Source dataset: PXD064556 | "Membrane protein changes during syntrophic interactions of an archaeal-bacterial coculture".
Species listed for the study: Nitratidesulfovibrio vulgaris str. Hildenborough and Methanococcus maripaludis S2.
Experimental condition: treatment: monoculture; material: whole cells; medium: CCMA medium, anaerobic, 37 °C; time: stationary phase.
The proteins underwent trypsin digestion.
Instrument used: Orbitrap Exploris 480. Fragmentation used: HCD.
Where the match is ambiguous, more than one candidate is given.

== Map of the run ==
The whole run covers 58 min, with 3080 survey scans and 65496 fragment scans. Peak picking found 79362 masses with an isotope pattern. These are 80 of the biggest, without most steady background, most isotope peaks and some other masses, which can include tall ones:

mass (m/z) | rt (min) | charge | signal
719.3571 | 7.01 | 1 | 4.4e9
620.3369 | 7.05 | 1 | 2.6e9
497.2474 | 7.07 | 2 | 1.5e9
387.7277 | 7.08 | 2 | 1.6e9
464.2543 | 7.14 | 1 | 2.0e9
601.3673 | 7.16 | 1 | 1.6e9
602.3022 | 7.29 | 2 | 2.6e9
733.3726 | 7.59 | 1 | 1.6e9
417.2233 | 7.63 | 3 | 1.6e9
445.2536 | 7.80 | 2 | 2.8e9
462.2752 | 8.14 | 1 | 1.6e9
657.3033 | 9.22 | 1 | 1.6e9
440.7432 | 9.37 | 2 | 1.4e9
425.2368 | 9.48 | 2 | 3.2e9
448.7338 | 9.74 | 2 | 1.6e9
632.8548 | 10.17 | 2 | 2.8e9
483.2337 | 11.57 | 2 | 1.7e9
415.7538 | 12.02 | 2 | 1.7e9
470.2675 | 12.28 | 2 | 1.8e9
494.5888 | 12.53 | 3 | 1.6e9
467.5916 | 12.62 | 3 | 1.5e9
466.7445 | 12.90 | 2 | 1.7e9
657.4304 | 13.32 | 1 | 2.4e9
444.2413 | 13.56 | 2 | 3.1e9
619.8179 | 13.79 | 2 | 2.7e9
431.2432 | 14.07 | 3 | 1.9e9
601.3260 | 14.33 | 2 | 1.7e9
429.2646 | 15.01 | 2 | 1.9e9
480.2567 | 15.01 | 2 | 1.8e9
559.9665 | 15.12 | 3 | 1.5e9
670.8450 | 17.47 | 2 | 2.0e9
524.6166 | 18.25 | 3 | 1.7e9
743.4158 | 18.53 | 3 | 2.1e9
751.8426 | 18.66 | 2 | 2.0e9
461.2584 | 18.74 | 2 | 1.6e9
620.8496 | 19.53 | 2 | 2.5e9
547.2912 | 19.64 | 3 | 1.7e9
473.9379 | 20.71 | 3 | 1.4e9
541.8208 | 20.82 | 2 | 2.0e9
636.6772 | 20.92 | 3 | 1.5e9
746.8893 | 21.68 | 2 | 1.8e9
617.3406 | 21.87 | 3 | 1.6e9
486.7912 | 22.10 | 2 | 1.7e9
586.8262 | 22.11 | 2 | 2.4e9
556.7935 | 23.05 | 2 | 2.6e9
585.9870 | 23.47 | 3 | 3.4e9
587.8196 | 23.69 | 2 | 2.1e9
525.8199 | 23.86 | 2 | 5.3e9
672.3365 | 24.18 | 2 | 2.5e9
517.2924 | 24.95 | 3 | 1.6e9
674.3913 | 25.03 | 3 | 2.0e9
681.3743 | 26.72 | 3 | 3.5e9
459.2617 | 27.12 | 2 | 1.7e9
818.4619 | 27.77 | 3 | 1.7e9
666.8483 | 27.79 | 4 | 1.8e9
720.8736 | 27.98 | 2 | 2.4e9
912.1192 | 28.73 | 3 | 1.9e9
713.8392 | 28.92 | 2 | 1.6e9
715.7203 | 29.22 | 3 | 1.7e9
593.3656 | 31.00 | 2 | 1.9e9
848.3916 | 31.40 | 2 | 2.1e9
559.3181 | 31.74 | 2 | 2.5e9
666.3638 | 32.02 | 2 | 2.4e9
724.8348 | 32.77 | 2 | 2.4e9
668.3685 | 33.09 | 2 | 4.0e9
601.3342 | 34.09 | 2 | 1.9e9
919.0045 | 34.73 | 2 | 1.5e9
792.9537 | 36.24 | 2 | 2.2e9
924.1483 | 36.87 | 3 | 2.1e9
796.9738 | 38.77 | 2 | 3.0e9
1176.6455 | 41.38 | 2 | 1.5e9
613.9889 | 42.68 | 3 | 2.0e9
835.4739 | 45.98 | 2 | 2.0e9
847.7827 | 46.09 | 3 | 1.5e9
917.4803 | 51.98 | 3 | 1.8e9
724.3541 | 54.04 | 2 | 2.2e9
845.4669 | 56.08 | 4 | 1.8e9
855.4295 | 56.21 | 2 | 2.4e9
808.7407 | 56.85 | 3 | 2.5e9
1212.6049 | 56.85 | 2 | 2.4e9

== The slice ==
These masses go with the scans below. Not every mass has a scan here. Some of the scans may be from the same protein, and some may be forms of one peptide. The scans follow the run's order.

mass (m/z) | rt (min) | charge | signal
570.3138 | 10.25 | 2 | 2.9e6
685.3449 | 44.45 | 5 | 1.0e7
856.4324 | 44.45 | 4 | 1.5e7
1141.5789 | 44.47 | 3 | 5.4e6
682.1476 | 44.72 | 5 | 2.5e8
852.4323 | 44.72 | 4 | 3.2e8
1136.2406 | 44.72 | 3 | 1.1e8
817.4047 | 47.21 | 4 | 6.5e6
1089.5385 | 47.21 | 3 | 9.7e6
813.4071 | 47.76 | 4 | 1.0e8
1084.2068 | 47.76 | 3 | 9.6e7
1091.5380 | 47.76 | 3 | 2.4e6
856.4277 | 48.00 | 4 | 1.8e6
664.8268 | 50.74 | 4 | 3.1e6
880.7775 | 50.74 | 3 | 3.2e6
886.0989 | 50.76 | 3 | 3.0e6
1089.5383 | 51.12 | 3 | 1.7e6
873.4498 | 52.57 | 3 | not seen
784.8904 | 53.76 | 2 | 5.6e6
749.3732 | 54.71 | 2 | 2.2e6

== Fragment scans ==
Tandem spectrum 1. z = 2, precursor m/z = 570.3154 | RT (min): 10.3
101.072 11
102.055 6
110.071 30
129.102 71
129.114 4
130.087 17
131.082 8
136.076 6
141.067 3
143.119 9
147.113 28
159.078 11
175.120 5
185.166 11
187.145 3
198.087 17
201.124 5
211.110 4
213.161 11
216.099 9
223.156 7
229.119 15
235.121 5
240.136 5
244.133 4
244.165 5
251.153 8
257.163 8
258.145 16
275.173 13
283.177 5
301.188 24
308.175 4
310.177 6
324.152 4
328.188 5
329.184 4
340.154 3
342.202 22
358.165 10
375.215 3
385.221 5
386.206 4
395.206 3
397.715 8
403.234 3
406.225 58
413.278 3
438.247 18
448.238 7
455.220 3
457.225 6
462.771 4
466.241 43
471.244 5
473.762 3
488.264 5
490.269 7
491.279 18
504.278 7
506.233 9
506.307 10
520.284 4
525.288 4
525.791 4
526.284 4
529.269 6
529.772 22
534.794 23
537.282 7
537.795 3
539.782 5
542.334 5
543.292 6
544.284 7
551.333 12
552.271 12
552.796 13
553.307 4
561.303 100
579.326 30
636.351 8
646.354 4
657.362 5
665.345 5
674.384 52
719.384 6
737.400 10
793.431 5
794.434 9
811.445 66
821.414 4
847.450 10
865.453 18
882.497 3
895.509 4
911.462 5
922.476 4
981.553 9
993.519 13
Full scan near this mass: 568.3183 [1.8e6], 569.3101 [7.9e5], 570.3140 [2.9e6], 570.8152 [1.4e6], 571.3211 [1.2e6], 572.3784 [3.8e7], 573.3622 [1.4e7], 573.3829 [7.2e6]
Peak assignments:
147.113  y1 +K
275.173  y2 +Q
403.234  y3 +Q
504.278  y4 +T
561.303  y5 +G
674.384  y6 +I
811.445  y7 +H
406.225  y7²⁺
462.771  y8²⁺ +I
981.553  y9 +G
491.279  y9²⁺
534.794  y10²⁺ +S
159.078  b2 +AS
216.099  b3 +G
329.184  b4 +I
466.241  b5 +H
579.326  b6 +I
636.351  b7 +G
737.400  b8 +T
865.453  b9 +Q
993.519  b10 +Q
129.102  y1-H2O
130.087  y1-NH3
257.163  y2-H2O
258.145  y2-NH3
385.221  y3-H2O
386.206  y3-NH3
543.292  y5-H2O
544.284  y5-NH3
657.362  y6-NH3
793.431  y7-H2O
794.434  y7-NH3
397.715  y7-NH3²⁺
525.791  y10-H2O²⁺
526.284  y10-NH3²⁺
141.067  b2-H2O
198.087  b3-H2O
448.238  b5-H2O
719.384  b8-H2O
847.450  b9-H2O
488.264  b10-H2O²⁺
131.082  a2
301.188  a4
438.247  a5
551.333  a6
223.156  internal-IH-CO
251.153  internal-IH
308.175  internal-GIH
395.206  internal-SGIH
101.072  imm Q
110.071  imm H
Shortlist:
1. ASGIHIGTQQK (confidence 0.99)

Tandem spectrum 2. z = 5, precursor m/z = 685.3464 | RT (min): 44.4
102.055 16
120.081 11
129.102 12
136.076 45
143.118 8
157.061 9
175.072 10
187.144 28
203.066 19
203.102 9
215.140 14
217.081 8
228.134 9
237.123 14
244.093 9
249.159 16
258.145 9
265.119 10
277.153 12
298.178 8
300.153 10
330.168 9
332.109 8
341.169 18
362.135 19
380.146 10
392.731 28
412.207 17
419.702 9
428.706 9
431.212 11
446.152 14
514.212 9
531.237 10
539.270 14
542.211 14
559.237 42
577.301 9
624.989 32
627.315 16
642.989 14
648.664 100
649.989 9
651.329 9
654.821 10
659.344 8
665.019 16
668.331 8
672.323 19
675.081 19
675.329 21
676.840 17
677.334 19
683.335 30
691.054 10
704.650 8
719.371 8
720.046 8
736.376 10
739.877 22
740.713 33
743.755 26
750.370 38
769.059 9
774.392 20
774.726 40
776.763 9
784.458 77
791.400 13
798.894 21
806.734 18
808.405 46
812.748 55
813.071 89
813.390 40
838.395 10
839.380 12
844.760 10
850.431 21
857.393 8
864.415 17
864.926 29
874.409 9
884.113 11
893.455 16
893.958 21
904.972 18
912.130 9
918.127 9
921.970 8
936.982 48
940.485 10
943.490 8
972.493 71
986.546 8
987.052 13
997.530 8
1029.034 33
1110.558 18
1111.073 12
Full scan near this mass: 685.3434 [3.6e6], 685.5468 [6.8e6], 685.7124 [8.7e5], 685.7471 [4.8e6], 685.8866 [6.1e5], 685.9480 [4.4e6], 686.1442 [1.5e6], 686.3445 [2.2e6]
Peak assignments:
654.821  y10²⁺
683.335  y11²⁺ +G
739.877  y12²⁺ +I
808.405  y13²⁺ +H
539.270  y13³⁺
893.455  y15²⁺ +GI
936.982  y16²⁺ +S
624.989  y16³⁺
972.493  y17²⁺ +A
648.664  y17³⁺
1029.034  y18²⁺ +L
1110.558  y19²⁺ +Y
740.713  y19³⁺
774.392  y20³⁺ +T
812.748  y21³⁺ +D
850.431  y22³⁺ +L
884.113  y23³⁺ +T
203.066  b2 +SD
332.109  b3 +E
446.152  b4 +N
559.237  b5 +L
672.323  b6 +L
874.409  b8 +TT
651.329  y11-CH4SO²⁺
904.972  y16-CH4SO²⁺
542.211  b5-NH3
857.393  b8-NH3
175.072  a2
258.145  internal-SGI
330.168  internal-TLD
362.135  internal-DTY-H2O
380.146  internal-DTY
431.212  internal-TTLD
102.055  imm E
136.076  imm Y
774.726  y20³⁺ 13C
893.958  y15²⁺ 13C
Shortlist:
1. SDENLLTTLDTYLASGIHIGTQQKTEDM[Oxidation]RR (confidence 0.99)

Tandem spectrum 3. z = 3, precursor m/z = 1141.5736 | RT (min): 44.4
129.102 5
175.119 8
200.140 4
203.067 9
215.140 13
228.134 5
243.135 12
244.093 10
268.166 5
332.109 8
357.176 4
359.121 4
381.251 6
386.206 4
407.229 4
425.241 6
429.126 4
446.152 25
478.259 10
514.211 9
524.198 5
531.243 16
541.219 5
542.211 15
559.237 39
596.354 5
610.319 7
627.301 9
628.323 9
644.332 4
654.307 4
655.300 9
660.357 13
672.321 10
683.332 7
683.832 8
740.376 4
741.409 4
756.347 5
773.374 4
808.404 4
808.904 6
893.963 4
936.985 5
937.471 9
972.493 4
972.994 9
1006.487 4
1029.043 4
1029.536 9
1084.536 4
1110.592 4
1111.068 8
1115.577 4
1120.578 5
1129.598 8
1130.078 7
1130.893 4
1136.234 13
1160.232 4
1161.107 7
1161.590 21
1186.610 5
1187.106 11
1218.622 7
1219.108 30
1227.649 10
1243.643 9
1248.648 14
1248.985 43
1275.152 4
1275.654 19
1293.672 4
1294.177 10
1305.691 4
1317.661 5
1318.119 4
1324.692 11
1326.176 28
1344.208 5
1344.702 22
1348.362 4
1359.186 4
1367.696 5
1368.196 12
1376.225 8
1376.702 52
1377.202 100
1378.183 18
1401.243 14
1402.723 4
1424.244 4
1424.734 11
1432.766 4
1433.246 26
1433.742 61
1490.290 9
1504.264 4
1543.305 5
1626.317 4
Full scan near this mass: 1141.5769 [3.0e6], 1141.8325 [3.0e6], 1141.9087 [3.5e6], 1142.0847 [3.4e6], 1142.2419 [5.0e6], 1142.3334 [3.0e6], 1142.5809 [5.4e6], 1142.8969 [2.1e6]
The same neutral mass as scan 2, in a different charge state and at about the same time. The peaks in common include scan 2's b4, b5, b6, y11²⁺, y13²⁺, y16²⁺, y17²⁺ and y18²⁺.
Peak assignments:
175.119  y1 +R
478.259  y3 +M[Oxidation]R
683.332  y11²⁺
808.404  y13²⁺ +HI
936.985  y16²⁺ +SGI
972.493  y17²⁺ +A
1029.043  y18²⁺ +L
1161.107  y20²⁺ +TY
1218.622  y21²⁺ +D
1275.152  y22²⁺ +L
1432.766  y25²⁺ +LTT
203.067  b2 +SD
332.109  b3 +E
446.152  b4 +N
559.237  b5 +L
672.321  b6 +L
773.374  b7 +T
972.994  b18²⁺
1029.536  b19²⁺ +I
1186.610  y21-CH4SO²⁺
1367.696  y24-NH3²⁺
1424.244  y25-NH3²⁺
429.126  b4-NH3
541.219  b5-H2O
542.211  b5-NH3
654.307  b6-H2O
655.300  b6-NH3
756.347  b7-NH3
1084.536  b10-H2O
531.243  a5
644.332  a6
357.176  internal-ENL
359.121  internal-DEN
683.832  y11²⁺ 13C
808.904  y13²⁺ 13C
1187.106  y21-CH4SO²⁺ 13C
1368.196  y24-NH3²⁺ 13C
1424.734  y25-NH3²⁺ 13C
Shortlist:
1. SDENLLTTLDTYLASGIHIGTQQKTEDM[Oxidation]RR (confidence 0.99)

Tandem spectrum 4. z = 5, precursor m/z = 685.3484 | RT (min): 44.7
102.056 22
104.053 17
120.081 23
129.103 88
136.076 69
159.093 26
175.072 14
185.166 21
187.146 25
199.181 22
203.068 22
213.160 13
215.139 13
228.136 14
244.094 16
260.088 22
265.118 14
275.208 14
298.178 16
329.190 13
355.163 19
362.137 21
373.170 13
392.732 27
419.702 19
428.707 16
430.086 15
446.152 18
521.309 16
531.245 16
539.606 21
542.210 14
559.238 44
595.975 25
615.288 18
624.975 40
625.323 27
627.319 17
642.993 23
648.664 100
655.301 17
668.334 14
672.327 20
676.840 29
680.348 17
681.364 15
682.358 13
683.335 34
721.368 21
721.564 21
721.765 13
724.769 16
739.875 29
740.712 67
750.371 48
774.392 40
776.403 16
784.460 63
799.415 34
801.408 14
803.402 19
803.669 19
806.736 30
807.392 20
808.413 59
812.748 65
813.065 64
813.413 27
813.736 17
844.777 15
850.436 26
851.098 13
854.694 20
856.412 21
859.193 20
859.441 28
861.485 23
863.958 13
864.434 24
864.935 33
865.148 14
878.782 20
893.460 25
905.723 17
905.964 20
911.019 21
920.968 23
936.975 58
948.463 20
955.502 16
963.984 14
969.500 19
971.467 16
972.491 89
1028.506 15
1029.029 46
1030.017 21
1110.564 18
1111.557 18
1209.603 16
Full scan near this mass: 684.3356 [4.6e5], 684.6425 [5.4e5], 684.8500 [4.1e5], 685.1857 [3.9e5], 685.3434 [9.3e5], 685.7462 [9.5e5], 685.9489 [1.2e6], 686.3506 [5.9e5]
The same neutral mass as scan 3, in a different charge state and at about the same time. The peaks in common include that scan's b4, b5, b6, y11²⁺, y13²⁺, y16²⁺, y17²⁺ and y18²⁺.
Peak assignments:
683.335  y11²⁺
739.875  y12²⁺ +I
808.413  y13²⁺ +H
864.935  y14²⁺ +I
893.460  y15²⁺ +G
595.975  y15³⁺
936.975  y16²⁺ +S
624.975  y16³⁺
972.491  y17²⁺ +A
648.664  y17³⁺
1029.029  y18²⁺ +L
1110.564  y19²⁺ +Y
740.712  y19³⁺
774.392  y20³⁺ +T
812.748  y21³⁺ +D
850.436  y22³⁺ +L
955.502  y25³⁺ +LTT
203.068  b2 +SD
446.152  b4 +EN
559.238  b5 +L
672.327  b6 +L
776.403  y13-CH4SO²⁺
1209.603  y21-H2O²⁺
542.210  b5-NH3
655.301  b6-NH3
856.412  b8-H2O
969.500  b9-H2O
963.984  b18-H2O²⁺
175.072  a2
531.245  a5
187.146  internal-LT-CO
215.139  internal-LT
228.136  internal-NL
244.094  internal-EN
265.118  internal-TY
102.056  imm E
104.053  imm M
136.076  imm Y
Shortlist:
1. SDENLLTTLDTYLASGIHIGTQQKTEDM[Oxidation]RR (confidence 0.99)

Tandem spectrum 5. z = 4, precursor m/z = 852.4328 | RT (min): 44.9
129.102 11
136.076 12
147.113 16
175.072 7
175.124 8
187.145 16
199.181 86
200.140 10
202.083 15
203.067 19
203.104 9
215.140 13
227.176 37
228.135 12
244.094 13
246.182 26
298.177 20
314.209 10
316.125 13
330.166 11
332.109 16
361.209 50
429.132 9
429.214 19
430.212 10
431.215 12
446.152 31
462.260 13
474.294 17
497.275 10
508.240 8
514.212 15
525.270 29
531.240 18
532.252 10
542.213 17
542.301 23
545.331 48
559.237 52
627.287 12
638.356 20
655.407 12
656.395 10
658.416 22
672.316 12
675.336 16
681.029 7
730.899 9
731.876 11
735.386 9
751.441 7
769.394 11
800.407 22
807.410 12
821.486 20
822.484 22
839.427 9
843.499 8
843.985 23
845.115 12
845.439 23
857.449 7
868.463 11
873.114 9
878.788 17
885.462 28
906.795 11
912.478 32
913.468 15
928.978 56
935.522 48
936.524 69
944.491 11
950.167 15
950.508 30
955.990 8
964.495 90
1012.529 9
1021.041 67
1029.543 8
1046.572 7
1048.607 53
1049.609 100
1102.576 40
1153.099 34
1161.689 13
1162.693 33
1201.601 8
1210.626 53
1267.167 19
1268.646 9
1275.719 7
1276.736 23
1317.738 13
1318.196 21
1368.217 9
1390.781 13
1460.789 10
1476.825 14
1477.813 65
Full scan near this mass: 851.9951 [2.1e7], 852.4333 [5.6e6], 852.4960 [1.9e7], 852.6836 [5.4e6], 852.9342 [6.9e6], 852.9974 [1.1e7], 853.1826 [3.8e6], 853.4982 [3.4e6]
Against scan 2, this peptide measures about 15.99 Da lighter. Shared peaks include scan 2's b2, b3, b4, b5 and b6. Shifted by that mass, divided by the ion's charge: scan 2's y11²⁺ to 675.336, y12²⁺ to 731.876, y13²⁺ to 800.407, y15²⁺ to 885.462, y16²⁺ to 928.978.
Peak assignments:
462.260  y3 +MRR
675.336  y11²⁺
731.876  y12²⁺ +I
800.407  y13²⁺ +H
885.462  y15²⁺ +GI
928.978  y16²⁺ +S
964.495  y17²⁺ +A
1021.041  y18²⁺ +L
681.029  y18³⁺
1102.576  y19²⁺ +Y
735.386  y19³⁺
1153.099  y20²⁺ +T
1210.626  y21²⁺ +D
807.410  y21³⁺
1267.167  y22²⁺ +L
845.115  y22³⁺
878.788  y23³⁺ +T
1368.217  y24²⁺ +T
912.478  y24³⁺
950.167  y25³⁺ +L
203.067  b2 +SD
332.109  b3 +E
446.152  b4 +N
559.237  b5 +L
672.316  b6 +L
1029.543  b19²⁺
955.990  y17-NH3²⁺
1012.529  y18-NH3²⁺
1201.601  y21-H2O²⁺
429.132  b4-NH3
542.213  b5-NH3
175.072  a2
531.240  a5
330.166  internal-TLD
431.215  internal-TTLD
136.076  imm Y
950.508  y25³⁺ 13C
Shortlist:
1. SDENLLTTLDTYLASGIHIGTQQKTEDMRR (confidence 0.99)
Likely interfering peptide: LISNNLLNYIAIDVK/2 at m/z 851.99, with y1 147.113, b2 227.176, y2 246.182, b3 314.209, y3 361.209, y4 474.294, b5 542.301, y5 545.331, y6 658.416, y7 821.486, y8 935.522, y9 1048.607, y10 1161.689

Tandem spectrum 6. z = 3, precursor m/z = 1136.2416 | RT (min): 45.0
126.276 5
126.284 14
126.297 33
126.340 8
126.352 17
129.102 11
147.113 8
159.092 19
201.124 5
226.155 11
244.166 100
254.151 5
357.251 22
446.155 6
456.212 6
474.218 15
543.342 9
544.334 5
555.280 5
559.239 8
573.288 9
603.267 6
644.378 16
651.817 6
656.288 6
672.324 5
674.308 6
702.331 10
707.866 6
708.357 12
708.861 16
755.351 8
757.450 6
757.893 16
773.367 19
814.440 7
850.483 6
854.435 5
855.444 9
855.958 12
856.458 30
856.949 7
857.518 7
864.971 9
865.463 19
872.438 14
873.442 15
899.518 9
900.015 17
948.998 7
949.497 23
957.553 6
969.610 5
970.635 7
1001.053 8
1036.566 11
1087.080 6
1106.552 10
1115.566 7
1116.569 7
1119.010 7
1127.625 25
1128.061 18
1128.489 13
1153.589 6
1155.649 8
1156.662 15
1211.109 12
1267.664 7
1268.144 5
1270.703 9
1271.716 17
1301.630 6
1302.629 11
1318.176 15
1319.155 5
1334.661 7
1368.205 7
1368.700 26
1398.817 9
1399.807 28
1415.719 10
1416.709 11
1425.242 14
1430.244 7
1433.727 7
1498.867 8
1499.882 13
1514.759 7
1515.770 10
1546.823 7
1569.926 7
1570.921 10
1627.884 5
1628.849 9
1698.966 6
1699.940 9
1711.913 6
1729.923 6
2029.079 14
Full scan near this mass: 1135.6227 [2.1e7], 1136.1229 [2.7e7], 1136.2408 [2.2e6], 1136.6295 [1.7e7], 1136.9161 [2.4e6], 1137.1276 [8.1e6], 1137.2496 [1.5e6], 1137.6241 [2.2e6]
Same neutral mass as scan 5, in a different charge state and at about the same time. The peaks in common include that scan's b4, b5, b6 and y24²⁺.
Peak assignments:
856.949  y14²⁺
1368.205  y24²⁺
446.155  b4
559.239  b5 +L
672.324  b6 +L
773.367  b7 +T
1415.719  b26²⁺
Shortlist:
1. SDENLLTTLDTYLASGIHIGTQQKTEDMRR (confidence 0.60)
2. other (confidence 0.40)
Likely interfering peptide: VTASDVEAVKDADIVITWLPK/2 at m/z 1135.62, with y1 147.113, b2 201.124, y2 244.166, y3 357.251, b6 573.288, y5 644.378, b7 702.331, b9 872.438, b11 1115.566, y11 1270.703, b13 1301.630

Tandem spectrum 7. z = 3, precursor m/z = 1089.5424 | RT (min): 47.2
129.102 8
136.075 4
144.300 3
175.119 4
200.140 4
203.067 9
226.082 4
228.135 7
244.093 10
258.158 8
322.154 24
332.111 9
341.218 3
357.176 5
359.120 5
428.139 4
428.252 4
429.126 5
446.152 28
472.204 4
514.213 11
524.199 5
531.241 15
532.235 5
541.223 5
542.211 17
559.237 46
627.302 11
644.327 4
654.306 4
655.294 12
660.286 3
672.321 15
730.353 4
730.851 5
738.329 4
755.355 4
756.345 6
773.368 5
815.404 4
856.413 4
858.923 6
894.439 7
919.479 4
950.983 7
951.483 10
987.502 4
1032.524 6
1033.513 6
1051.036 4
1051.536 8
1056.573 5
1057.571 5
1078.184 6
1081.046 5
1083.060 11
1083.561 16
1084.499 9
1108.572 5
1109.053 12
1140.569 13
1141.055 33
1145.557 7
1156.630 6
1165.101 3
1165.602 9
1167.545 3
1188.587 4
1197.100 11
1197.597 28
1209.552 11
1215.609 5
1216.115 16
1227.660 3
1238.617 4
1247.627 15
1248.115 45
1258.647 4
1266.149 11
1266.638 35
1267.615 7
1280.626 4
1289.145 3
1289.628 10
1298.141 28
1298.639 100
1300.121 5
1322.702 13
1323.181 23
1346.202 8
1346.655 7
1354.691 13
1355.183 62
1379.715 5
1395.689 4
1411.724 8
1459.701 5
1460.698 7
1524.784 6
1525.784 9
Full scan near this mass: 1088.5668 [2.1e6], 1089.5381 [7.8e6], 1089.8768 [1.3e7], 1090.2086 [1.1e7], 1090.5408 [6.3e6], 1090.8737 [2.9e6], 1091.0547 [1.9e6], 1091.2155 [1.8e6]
Compared with scan 2, the neutral mass is about 156.09 Da lighter. The peaks in common include scan 2's b2, b3, b4, b5 and b6. Moved by the same mass, divided by the ion's charge: scan 2's y13²⁺ to 730.353 (y12²⁺ here), y15²⁺ to 815.404 (y14²⁺ here), y16²⁺ to 858.923 (y15²⁺ here), y17²⁺ to 894.439 (y16²⁺ here), y18²⁺ to 950.983 (y17²⁺ here).
Peak assignments:
175.119  y1 +R
322.154  y2 +M[Oxidation]
1209.552  y10
1459.701  y12 +HI
730.353  y12²⁺
815.404  y14²⁺ +GI
858.923  y15²⁺ +S
894.439  y16²⁺ +A
950.983  y17²⁺ +L
1032.524  y18²⁺ +Y
1197.100  y21²⁺ +LDT
1247.627  y22²⁺ +T
1298.141  y23²⁺ +T
1354.691  y24²⁺ +L
203.067  b2 +SD
332.111  b3 +E
446.152  b4 +N
559.237  b5 +L
672.321  b6 +L
773.368  b7 +T
987.502  b9 +TL
1108.572  b21²⁺
258.158  y2-CH4SO
1145.557  y10-CH4SO
1258.647  y11-CH4SO
1165.101  y21-CH4SO²⁺
1188.587  y21-NH3²⁺
1238.617  y22-H2O²⁺
1266.149  y23-CH4SO²⁺
1289.145  y23-H2O²⁺
1289.628  y23-NH3²⁺
428.139  b4-H2O
429.126  b4-NH3
541.223  b5-H2O
542.211  b5-NH3
654.306  b6-H2O
655.294  b6-NH3
755.355  b7-H2O
756.345  b7-NH3
856.413  b8-H2O
531.241  a5
644.327  a6
341.218  internal-NLL
357.176  internal-ENL
359.120  internal-DEN
472.204  internal-DENL
136.075  imm Y
730.851  y12²⁺ 13C
951.483  y17²⁺ 13C
1165.602  y21-CH4SO²⁺ 13C
1197.597  y21²⁺ 13C
1460.698  y12 13C
Shortlist:
1. SDENLLTTLDTYLASGIHIGTQQKTEDM[Oxidation]R (confidence 0.99)

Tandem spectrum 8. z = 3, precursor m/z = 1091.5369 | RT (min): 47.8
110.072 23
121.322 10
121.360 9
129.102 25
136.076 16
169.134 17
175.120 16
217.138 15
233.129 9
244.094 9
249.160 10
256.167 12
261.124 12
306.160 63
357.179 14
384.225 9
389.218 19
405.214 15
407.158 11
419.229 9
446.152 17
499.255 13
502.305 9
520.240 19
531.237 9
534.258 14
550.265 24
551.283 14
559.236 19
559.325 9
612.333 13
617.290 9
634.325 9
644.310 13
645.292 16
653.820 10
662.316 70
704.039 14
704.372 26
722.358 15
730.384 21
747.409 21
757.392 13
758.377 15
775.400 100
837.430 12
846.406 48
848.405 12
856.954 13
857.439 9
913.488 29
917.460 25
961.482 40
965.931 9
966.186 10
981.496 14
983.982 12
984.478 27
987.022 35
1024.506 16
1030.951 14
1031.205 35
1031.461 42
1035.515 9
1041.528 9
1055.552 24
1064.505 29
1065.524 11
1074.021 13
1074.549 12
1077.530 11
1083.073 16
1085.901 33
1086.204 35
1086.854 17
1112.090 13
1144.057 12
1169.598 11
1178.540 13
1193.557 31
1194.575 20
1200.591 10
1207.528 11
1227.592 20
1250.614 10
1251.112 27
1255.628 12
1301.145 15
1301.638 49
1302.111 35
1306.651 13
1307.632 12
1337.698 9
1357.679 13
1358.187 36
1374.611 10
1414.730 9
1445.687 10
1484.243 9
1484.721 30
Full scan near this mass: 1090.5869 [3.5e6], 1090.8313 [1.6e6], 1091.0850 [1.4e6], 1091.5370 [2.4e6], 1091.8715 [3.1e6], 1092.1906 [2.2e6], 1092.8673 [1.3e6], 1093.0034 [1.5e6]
Peak assignments:
175.120  y1 +R
306.160  y2 +M
1193.557  y10
1306.651  y11 +I
653.820  y11²⁺
722.358  y12²⁺ +H
1024.506  y18²⁺
1250.614  y22²⁺
1301.145  y23²⁺ +T
1357.679  y24²⁺ +L
446.152  b4
559.236  b5 +L
983.982  b18²⁺
1207.528  b11-H2O
110.072  imm H
136.076  imm Y
984.478  b18²⁺ 13C
1251.112  y22²⁺ 13C
1358.187  y24²⁺ 13C
Shortlist:
1. SDENLLTTLDTYLASGIHIGTQQKTEDMR + a sodium ion in place of a proton (+21.982 Da) (site open) (confidence 0.40)
2. other (confidence 0.60)

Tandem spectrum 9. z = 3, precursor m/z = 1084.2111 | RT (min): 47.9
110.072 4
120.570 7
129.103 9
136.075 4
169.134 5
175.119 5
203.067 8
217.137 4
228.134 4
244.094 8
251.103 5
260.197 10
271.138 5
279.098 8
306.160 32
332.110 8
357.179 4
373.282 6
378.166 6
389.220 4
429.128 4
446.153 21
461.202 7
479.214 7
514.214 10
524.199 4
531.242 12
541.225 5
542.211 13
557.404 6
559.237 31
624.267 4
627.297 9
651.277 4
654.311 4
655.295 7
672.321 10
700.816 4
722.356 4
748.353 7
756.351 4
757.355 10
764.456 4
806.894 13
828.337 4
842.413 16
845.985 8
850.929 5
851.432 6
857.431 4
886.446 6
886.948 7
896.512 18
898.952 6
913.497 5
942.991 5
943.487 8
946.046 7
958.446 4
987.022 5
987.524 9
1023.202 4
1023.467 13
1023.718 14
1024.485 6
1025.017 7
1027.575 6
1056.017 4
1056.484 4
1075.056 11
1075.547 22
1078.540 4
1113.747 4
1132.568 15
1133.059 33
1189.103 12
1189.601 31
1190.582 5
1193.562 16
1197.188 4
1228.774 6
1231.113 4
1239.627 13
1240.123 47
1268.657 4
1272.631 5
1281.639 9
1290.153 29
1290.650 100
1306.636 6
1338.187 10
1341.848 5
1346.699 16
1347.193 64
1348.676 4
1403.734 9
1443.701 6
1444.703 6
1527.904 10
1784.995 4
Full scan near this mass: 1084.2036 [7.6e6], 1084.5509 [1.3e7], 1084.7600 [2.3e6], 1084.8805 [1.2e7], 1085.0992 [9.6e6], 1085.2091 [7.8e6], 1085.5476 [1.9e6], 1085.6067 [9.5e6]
Against scan 7, the neutral mass is about 15.99 Da lighter. Recurring here: that scan's b2, b3, b4, b5, b6 and y1. Moved by the same mass, divided by the ion's charge: scan 7's y2 to 306.160, y10 to 1193.562, y12 to 1443.701, y12²⁺ to 722.356, y15²⁺ to 850.929.
Peak assignments:
175.119  y1 +R
306.160  y2 +M
651.277  y5 +TED
1193.562  y10
1306.636  y11 +I
1443.701  y12 +H
722.356  y12²⁺
850.929  y15²⁺ +SGI
886.446  y16²⁺ +A
942.991  y17²⁺ +L
1075.056  y19²⁺ +TY
1132.568  y20²⁺ +D
1189.103  y21²⁺ +L
1239.627  y22²⁺ +T
1290.153  y23²⁺ +T
1346.699  y24²⁺ +L
203.067  b2 +SD
332.110  b3 +E
446.153  b4 +N
559.237  b5 +L
672.321  b6 +L
842.413  y15-NH3²⁺
1231.113  y22-NH3²⁺
1281.639  y23-NH3²⁺
1338.187  y24-NH3²⁺
429.128  b4-NH3
541.225  b5-H2O
542.211  b5-NH3
654.311  b6-H2O
655.295  b6-NH3
756.351  b7-NH3
531.242  a5
1078.540  prec-NH3³⁺
357.179  internal-ENL
110.072  imm H
136.075  imm Y
851.432  y15²⁺ 13C
886.948  y16²⁺ 13C
943.487  y17²⁺ 13C
1189.601  y21²⁺ 13C
1444.703  y12 13C
Shortlist:
1. SDENLLTTLDTYLASGIHIGTQQKTEDMR (confidence 0.99)
Likely interfering peptide: DYVTYGEIDKDTLVALILK/2 at m/z 1085.10, with y2 260.197, b2 279.098, y3 373.282, b3 378.166, b4 479.214, y5 557.404, y12 1341.848, y14 1527.904

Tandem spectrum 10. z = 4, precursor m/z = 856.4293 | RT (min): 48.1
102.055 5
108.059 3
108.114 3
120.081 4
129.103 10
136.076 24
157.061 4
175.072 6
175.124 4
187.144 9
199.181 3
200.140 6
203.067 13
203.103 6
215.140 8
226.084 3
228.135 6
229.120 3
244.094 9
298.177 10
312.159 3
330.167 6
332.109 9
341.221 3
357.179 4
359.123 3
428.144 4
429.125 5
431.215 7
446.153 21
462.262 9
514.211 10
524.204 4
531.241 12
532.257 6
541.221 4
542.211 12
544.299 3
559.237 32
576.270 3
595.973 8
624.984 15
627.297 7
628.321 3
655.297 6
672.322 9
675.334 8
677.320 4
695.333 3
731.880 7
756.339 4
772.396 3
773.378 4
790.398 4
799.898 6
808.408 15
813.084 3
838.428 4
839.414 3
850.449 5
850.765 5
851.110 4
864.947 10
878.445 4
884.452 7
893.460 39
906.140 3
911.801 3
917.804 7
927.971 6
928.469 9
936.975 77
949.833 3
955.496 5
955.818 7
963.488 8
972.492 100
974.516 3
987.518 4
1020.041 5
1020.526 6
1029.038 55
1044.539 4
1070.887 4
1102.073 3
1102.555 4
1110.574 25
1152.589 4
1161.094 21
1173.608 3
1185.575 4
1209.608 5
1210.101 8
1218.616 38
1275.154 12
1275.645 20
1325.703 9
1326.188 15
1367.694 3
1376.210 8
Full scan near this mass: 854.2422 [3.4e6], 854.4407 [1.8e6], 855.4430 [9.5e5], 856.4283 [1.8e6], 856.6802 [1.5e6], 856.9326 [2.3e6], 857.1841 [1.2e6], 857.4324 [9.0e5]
The same neutral mass as scan 2, at another charge, but 4 min later. Shared peaks include scan 2's y13²⁺, y15²⁺, y16²⁺, y16³⁺, y17²⁺, y18²⁺, y19²⁺ and y22³⁺.
Peak assignments:
808.408  y13²⁺
864.947  y14²⁺ +I
893.460  y15²⁺ +G
595.973  y15³⁺
936.975  y16²⁺ +S
624.984  y16³⁺
972.492  y17²⁺ +A
1029.038  y18²⁺ +L
1110.574  y19²⁺ +Y
1161.094  y20²⁺ +T
1218.616  y21²⁺ +D
1275.154  y22²⁺ +L
850.449  y22³⁺
1376.210  y24²⁺ +TT
917.804  y24³⁺
955.496  y25³⁺ +L
203.067  b2 +SD
332.109  b3 +E
446.153  b4 +N
559.237  b5 +L
672.322  b6 +L
773.378  b7 +T
987.518  b9 +TL
576.270  y4-NH3
799.898  y13-NH3²⁺
884.452  y15-H2O²⁺
927.971  y16-H2O²⁺
928.469  y16-NH3²⁺
963.488  y17-H2O²⁺
1020.041  y18-H2O²⁺
1102.073  y19-NH3²⁺
1152.589  y20-NH3²⁺
1209.608  y21-H2O²⁺
1210.101  y21-NH3²⁺
1367.694  y24-NH3²⁺
428.144  b4-H2O
429.125  b4-NH3
541.221  b5-H2O
542.211  b5-NH3
655.297  b6-NH3
756.339  b7-NH3
1185.575  b11-H2O
1020.526  b19-H2O²⁺
175.072  a2
531.241  a5
187.144  internal-LT-CO
200.140  internal-NL-CO
203.103  internal-TT
215.140  internal-LT
226.084  internal-EN-H2O
228.135  internal-NL
229.120  internal-LD
244.094  internal-EN
312.159  internal-TLD-H2O
330.167  internal-TLD
341.221  internal-NLL
357.179  internal-ENL
359.123  internal-DEN
431.215  internal-TTLD
102.055  imm E
136.076  imm Y
Shortlist:
1. SDENLLTTLDTYLASGIHIGTQQKTEDM[Oxidation]RR (confidence 0.55)
2. SDENLLTTLDTYLASGIH[Oxidation]IGTQQKTEDMRR (confidence 0.40)

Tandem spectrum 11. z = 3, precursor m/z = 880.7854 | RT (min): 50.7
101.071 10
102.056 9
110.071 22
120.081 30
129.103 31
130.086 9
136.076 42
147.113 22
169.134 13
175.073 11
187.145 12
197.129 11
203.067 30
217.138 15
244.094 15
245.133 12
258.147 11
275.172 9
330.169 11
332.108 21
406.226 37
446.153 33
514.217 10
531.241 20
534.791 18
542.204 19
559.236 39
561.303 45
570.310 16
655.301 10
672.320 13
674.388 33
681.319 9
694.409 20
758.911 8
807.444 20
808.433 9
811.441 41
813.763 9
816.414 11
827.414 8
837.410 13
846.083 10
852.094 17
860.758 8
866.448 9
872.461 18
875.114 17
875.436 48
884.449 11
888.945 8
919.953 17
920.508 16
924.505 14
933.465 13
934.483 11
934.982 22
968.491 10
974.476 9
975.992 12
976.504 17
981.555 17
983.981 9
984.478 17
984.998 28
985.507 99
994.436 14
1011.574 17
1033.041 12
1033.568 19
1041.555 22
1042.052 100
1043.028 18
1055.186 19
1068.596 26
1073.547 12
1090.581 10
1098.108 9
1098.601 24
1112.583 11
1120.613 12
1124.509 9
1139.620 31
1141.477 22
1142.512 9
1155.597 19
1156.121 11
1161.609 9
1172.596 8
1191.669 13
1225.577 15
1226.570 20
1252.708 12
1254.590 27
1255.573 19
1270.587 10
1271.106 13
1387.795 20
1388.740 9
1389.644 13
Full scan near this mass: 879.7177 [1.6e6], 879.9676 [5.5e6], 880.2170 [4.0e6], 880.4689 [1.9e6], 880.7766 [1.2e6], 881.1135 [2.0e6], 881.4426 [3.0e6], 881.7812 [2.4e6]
Compared with scan 9, this peptide measures about 610.28 Da lighter. Shared peaks include that scan's b2, b3, b4, b5 and b6. Shifted by that mass, divided by the ion's charge: that scan's y20²⁺ to 827.414 (y15²⁺ here), y22²⁺ to 934.483 (y17²⁺ here), y23²⁺ to 984.998 (y18²⁺ here), y24²⁺ to 1041.555 (y19²⁺ here).
Peak assignments:
147.113  y1 +K
275.172  y2 +Q
561.303  y5 +GTQ
674.388  y6 +I
811.441  y7 +H
406.226  y7²⁺
981.555  y9 +GI
1068.596  y10 +S
534.791  y10²⁺
1139.620  y11 +A
570.310  y11²⁺
1252.708  y12 +L
758.911  y14²⁺ +TY
827.414  y15²⁺ +D[Cation:Na]
934.483  y17²⁺ +TL
984.998  y18²⁺ +T
1041.555  y19²⁺ +L
1098.108  y20²⁺ +L
203.067  b2 +SD
332.108  b3 +E
446.153  b4 +N
559.236  b5 +L
672.320  b6 +L
1124.509  b10
1225.577  b11 +T
983.981  b18²⁺
129.103  y1-H2O
130.086  y1-NH3
258.147  y2-NH3
875.436  y16-NH3²⁺
975.992  y18-H2O²⁺
976.504  y18-NH3²⁺
1033.041  y19-NH3²⁺
542.204  b5-NH3
655.301  b6-NH3
175.073  a2
531.241  a5
875.114  prec-NH3³⁺
244.094  internal-EN
101.071  imm Q
102.056  imm E
110.071  imm H
136.076  imm Y
934.982  y17²⁺ 13C
984.478  b18²⁺ 13C
1226.570  b11 13C
Shortlist:
1. SDENLLTTLDTYLASGIHIGTQQK with a sodium ion in place of a proton (+21.982 Da) (unlocalised) (confidence 0.90)

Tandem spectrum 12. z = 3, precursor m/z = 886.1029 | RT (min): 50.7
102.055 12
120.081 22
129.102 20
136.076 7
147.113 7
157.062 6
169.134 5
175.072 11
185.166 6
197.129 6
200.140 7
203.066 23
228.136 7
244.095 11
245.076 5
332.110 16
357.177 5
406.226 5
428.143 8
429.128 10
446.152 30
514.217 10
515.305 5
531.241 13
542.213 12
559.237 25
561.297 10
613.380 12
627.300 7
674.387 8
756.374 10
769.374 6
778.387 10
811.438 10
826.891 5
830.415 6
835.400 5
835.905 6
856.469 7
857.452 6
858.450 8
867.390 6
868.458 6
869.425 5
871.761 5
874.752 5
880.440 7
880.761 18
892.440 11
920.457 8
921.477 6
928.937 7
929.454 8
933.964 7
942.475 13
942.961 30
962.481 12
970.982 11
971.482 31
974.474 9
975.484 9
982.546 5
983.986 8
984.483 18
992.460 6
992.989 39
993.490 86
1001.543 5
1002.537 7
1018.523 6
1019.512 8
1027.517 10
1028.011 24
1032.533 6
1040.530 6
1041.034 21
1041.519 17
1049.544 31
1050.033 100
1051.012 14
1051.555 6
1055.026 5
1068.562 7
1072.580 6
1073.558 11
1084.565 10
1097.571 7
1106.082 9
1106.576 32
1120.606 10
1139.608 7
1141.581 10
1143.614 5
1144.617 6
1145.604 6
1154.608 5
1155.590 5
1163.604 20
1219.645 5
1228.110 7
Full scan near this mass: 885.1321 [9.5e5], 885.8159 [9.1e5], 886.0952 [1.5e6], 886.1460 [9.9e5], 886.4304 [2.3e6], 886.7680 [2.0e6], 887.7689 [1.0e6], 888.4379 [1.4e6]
Relative to scan 11, this peptide measures about 15.95 Da heavier. Shared peaks include scan 11's b4, b5, y1, y5, y6, y7, y7²⁺ and y11. Shifted by that mass, divided by the ion's charge: scan 11's y15²⁺ to 835.400, y17²⁺ to 942.475, y18²⁺ to 992.989, y19²⁺ to 1049.544, y20²⁺ to 1106.082.
Peak assignments:
147.113  y1 +K
561.297  y5
674.387  y6 +I
811.438  y7 +H
406.226  y7²⁺
1068.562  y10 +SGI
1139.608  y11 +A
835.400  y15²⁺
942.475  y17²⁺ +TL
992.989  y18²⁺ +T
1049.544  y19²⁺ +L
1106.082  y20²⁺ +L
203.066  b2 +SD
332.110  b3 +E
446.152  b4 +N
559.237  b5 +L
129.102  y1-H2O
1051.555  y10-NH3
826.891  y15-NH3²⁺
933.964  y17-NH3²⁺
983.986  y18-H2O²⁺
984.483  y18-NH3²⁺
1040.530  y19-H2O²⁺
1041.034  y19-NH3²⁺
1097.571  y20-NH3²⁺
428.143  b4-H2O
429.128  b4-NH3
542.213  b5-NH3
175.072  a2
531.241  a5
880.440  prec-NH3³⁺
357.177  internal-ENL
102.055  imm E
136.076  imm Y
835.905  y15²⁺ 13C
993.490  y18²⁺ 13C
Shortlist:
1. SDENLLTTLDTYLASGIHIGTQQK plus a potassium ion in place of a proton (+37.956 Da), site not determined (confidence 0.90)

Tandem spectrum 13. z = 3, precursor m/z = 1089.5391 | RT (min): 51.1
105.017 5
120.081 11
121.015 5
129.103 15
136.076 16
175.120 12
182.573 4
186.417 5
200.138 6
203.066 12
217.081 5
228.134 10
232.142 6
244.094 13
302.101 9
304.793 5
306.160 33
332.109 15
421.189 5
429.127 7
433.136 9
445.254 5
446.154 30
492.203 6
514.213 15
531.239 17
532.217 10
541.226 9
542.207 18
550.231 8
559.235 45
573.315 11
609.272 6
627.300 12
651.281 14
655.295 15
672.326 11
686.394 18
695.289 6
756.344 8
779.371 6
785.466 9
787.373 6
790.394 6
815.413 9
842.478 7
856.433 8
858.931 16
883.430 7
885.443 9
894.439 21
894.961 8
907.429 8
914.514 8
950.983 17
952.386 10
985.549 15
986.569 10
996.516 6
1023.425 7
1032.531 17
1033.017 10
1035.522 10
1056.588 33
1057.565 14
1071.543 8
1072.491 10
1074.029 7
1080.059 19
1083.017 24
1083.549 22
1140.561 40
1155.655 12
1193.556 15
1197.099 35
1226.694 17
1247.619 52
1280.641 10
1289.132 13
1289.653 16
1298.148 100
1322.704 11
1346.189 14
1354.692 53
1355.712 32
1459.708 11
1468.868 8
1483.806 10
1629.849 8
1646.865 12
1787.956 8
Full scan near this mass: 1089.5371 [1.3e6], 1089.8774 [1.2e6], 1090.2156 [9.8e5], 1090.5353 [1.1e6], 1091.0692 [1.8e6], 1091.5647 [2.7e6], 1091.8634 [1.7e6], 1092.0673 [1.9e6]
Same precursor as scan 7, but 4 min later. A modification may sit on another residue here, which would move the fragments between the two sites. Shared peaks include that scan's y15²⁺, y16²⁺, y17²⁺, y18²⁺, y21²⁺, y22²⁺, y23²⁺ and y24²⁺.
Peak assignments:
175.120  y1 +R
306.160  y2 +M
421.189  y3 +D
550.231  y4 +E
651.281  y5 +T
779.371  y6 +K
907.429  y7 +Q
1193.556  y10 +GTQ
1459.708  y12 +H[Oxidation]I
815.413  y14²⁺ +GI
858.931  y15²⁺ +S
894.439  y16²⁺ +A
950.983  y17²⁺ +L
1032.531  y18²⁺ +Y
1083.017  y19²⁺ +T
1140.561  y20²⁺ +D
1197.099  y21²⁺ +L
1247.619  y22²⁺ +T
1298.148  y23²⁺ +T
1354.692  y24²⁺ +L
203.066  b2 +SD
332.109  b3 +E
446.154  b4 +N
559.235  b5 +L
672.326  b6 +L
532.217  y4-H2O
885.443  y16-H2O²⁺
1074.029  y19-H2O²⁺
1289.132  y23-H2O²⁺
1346.189  y24-NH3²⁺
429.127  b4-NH3
541.226  b5-H2O
542.207  b5-NH3
655.295  b6-NH3
756.344  b7-NH3
531.239  a5
1083.549  prec-H2O³⁺
200.138  internal-NL-CO
217.081  internal-DT
228.134  internal-NL
244.094  internal-EN
136.076  imm Y
Shortlist:
1. SDENLLTTLDTYLASGIH[Oxidation]IGTQQKTEDMR (confidence 0.99)

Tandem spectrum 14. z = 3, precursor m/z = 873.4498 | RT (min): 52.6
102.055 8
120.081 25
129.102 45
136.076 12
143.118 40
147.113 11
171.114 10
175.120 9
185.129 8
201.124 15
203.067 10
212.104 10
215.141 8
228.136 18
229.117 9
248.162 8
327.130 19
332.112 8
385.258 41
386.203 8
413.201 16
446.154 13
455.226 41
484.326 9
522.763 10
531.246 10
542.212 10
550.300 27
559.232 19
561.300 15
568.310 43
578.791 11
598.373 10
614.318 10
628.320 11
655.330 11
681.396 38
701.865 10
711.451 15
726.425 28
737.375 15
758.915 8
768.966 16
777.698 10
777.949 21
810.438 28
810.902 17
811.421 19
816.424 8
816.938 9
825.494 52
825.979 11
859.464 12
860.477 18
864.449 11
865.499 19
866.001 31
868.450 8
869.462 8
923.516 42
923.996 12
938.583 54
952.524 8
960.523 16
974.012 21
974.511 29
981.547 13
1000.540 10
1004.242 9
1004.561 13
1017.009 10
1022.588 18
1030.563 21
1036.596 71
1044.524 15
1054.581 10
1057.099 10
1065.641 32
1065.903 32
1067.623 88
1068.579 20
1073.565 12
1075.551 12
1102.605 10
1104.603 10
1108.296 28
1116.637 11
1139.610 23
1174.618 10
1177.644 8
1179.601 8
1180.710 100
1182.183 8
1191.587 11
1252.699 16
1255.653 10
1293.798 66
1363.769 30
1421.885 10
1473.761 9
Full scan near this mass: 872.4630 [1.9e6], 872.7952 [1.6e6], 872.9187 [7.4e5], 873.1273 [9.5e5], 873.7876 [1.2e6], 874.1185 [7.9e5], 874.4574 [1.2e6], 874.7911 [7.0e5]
Against scan 11, this peptide measures about 22.01 Da lighter. Shared peaks include scan 11's b5, y1, y5, y9, y10, y11, y12 and y14²⁺. Moved by the same mass, divided by the ion's charge: scan 11's y15²⁺ to 816.424, y18²⁺ to 974.012, y19²⁺ to 1030.563.
Peak assignments:
147.113  y1 +K
561.300  y5
981.547  y9
1068.579  y10 +S
1139.610  y11 +A
1252.699  y12 +L
758.915  y14²⁺ +TY
816.424  y15²⁺ +D
974.012  y18²⁺ +TTL
1030.563  y19²⁺ +L
203.067  b2 +SD
332.112  b3 +E
446.154  b4 +N
559.232  b5 +L
129.102  y1-H2O
386.203  y3-NH3
864.449  y16-NH3²⁺
542.212  b5-NH3
102.055  imm E
136.076  imm Y
974.511  y18²⁺ 13C
Shortlist:
1. SDENLLTTLDTYLASGIHIGTQQK (confidence 0.90)

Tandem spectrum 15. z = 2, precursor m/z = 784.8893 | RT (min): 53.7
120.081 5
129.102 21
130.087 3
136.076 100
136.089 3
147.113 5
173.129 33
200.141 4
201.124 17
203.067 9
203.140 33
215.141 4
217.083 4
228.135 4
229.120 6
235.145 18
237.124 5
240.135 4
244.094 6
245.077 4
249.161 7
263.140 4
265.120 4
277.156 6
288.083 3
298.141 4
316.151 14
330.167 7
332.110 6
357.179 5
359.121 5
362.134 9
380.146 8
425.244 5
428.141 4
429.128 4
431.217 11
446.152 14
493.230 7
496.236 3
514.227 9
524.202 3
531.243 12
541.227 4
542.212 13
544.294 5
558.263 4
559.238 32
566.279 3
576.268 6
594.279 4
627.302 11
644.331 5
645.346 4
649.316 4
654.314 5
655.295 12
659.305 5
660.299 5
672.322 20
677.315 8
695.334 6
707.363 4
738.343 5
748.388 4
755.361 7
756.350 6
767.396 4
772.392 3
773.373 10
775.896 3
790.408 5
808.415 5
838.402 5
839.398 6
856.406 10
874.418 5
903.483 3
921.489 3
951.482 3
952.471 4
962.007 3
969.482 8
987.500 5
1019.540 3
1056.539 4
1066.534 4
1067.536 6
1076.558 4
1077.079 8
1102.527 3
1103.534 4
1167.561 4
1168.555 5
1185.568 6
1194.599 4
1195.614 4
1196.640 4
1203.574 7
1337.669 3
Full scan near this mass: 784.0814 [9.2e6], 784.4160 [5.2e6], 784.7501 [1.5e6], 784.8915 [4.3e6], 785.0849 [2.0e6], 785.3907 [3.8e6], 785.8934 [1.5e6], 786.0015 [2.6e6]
Compared with scan 14, the neutral mass is about 1049.56 Da lighter. The peaks in common include that scan's b2, b3, b4 and b5. Moved by the same mass: that scan's y12 to 203.140 (y2 here).
Peak assignments:
203.140  y2 +LA
203.067  b2 +SD
332.110  b3 +E
446.152  b4 +N
559.238  b5 +L
672.322  b6 +L
773.373  b7 +T
874.418  b8 +T
987.500  b9 +L
1102.527  b10 +D
1203.574  b11 +T
428.141  b4-H2O
429.128  b4-NH3
541.227  b5-H2O
542.212  b5-NH3
654.314  b6-H2O
655.295  b6-NH3
755.361  b7-H2O
756.350  b7-NH3
856.406  b8-H2O
969.482  b9-H2O
1185.568  b11-H2O
531.243  a5
644.331  a6
200.141  internal-NL-CO
201.124  internal-LD-CO
215.141  internal-LT
217.083  internal-DT
228.135  internal-NL
229.120  internal-LD
237.124  internal-TY-CO
244.094  internal-EN
245.077  internal-DE
249.161  internal-YL-CO
265.120  internal-TY
277.156  internal-YL
330.167  internal-TLD
357.179  internal-ENL
359.121  internal-DEN
362.134  internal-DTY-H2O
380.146  internal-DTY
431.217  internal-TTLD
493.230  internal-LDTY
136.076  imm Y
1103.534  b10 13C
Shortlist:
1. SDENLLTTLDTYLA (confidence 0.99)

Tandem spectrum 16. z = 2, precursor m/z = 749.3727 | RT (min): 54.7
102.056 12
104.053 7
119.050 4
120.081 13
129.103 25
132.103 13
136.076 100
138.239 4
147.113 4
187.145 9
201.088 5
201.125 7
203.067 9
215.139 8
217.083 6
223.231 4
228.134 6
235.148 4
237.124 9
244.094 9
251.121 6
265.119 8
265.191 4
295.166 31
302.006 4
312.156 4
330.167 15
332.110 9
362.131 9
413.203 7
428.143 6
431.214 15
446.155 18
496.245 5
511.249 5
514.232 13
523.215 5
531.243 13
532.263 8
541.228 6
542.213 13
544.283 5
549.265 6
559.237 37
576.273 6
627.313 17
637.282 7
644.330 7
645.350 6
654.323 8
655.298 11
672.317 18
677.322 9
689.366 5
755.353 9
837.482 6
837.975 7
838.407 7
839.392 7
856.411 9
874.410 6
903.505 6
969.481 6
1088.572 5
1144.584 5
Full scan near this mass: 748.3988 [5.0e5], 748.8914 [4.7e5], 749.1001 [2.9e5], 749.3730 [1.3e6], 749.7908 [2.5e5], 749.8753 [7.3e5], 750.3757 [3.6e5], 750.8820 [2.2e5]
Compared with scan 15, this peptide measures about 71.03 Da lighter. The peaks in common include that scan's b2, b3, b4, b5, b6 and b8. Shifted by that mass: that scan's y2 to 132.103 (y1 here).
Peak assignments:
132.103  y1 +L
295.166  y2 +Y
511.249  y4 +DT
203.067  b2 +SD
332.110  b3 +E
446.155  b4 +N
559.237  b5 +L
672.317  b6 +L
874.410  b8 +TT
428.143  b4-H2O
541.228  b5-H2O
542.213  b5-NH3
655.298  b6-NH3
755.353  b7-H2O
856.411  b8-H2O
969.481  b9-H2O
531.243  a5
644.330  a6
187.145  internal-LT-CO
215.139  internal-LT
217.083  internal-DT
228.134  internal-NL
237.124  internal-TY-CO
244.094  internal-EN
265.119  internal-TY
312.156  internal-TLD-H2O
330.167  internal-TLD
431.214  internal-TTLD
102.056  imm E
136.076  imm Y
Shortlist:
1. SDENLLTTLDTYL (confidence 0.99)

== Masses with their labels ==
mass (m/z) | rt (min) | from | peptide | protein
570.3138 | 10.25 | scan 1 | ASGIHIGTQQK | rps2
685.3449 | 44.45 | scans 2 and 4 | SDENLLTTLDTYLASGIHIGTQQKTEDM[Oxidation]RR | rps2
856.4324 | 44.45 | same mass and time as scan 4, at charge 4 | SDENLLTTLDTYLASGIHIGTQQKTEDM[Oxidation]RR | rps2
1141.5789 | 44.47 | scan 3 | SDENLLTTLDTYLASGIHIGTQQKTEDM[Oxidation]RR | rps2
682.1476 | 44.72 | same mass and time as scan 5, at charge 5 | SDENLLTTLDTYLASGIHIGTQQKTEDMRR | rps2
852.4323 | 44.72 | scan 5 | SDENLLTTLDTYLASGIHIGTQQKTEDMRR | rps2
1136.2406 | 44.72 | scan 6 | SDENLLTTLDTYLASGIHIGTQQKTEDMRR (uncertain) | rps2, if the peptide is right
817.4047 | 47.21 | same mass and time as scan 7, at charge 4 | SDENLLTTLDTYLASGIHIGTQQKTEDM[Oxidation]R | rps2
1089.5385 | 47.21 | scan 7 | SDENLLTTLDTYLASGIHIGTQQKTEDM[Oxidation]R | rps2
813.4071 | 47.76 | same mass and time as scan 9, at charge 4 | SDENLLTTLDTYLASGIHIGTQQKTEDMR | rps2
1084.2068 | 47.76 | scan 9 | SDENLLTTLDTYLASGIHIGTQQKTEDMR | rps2
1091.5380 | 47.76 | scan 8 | SDENLLTTLDTYLASGIHIGTQQKTEDMR, carrying a sodium ion in place of a proton (+21.982 Da) at an undetermined site (only a guess) | rps2, if the peptide is right
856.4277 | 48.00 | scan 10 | SDENLLTTLDTYLASGIHIGTQQKTEDM[Oxidation]RR (site uncertain) | rps2
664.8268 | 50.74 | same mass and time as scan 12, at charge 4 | SDENLLTTLDTYLASGIHIGTQQK with a potassium ion in place of a proton (+37.956 Da); the site is not settled | rps2
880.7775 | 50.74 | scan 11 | SDENLLTTLDTYLASGIHIGTQQK, carrying a sodium ion in place of a proton (+21.982 Da) at an undetermined site | rps2
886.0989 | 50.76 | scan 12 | SDENLLTTLDTYLASGIHIGTQQK, carrying a potassium ion in place of a proton (+37.956 Da) at an undetermined site | rps2
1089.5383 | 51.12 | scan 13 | SDENLLTTLDTYLASGIH[Oxidation]IGTQQKTEDMR | rps2
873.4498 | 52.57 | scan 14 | SDENLLTTLDTYLASGIHIGTQQK | rps2
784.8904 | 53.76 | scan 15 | SDENLLTTLDTYLA | rps2
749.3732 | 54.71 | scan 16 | SDENLLTTLDTYL | rps2

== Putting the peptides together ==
- Scans 1, 2, 3, 4, 5, 7, 9, 10, 11, 12, 13, 14, 15 and 16: 6 peptides of Small ribosomal subunit protein uS2 (rps2, Q6LZG2). These scans cover residues 2-31 of its 220 residues. Scans 6 and 8 may belong here too.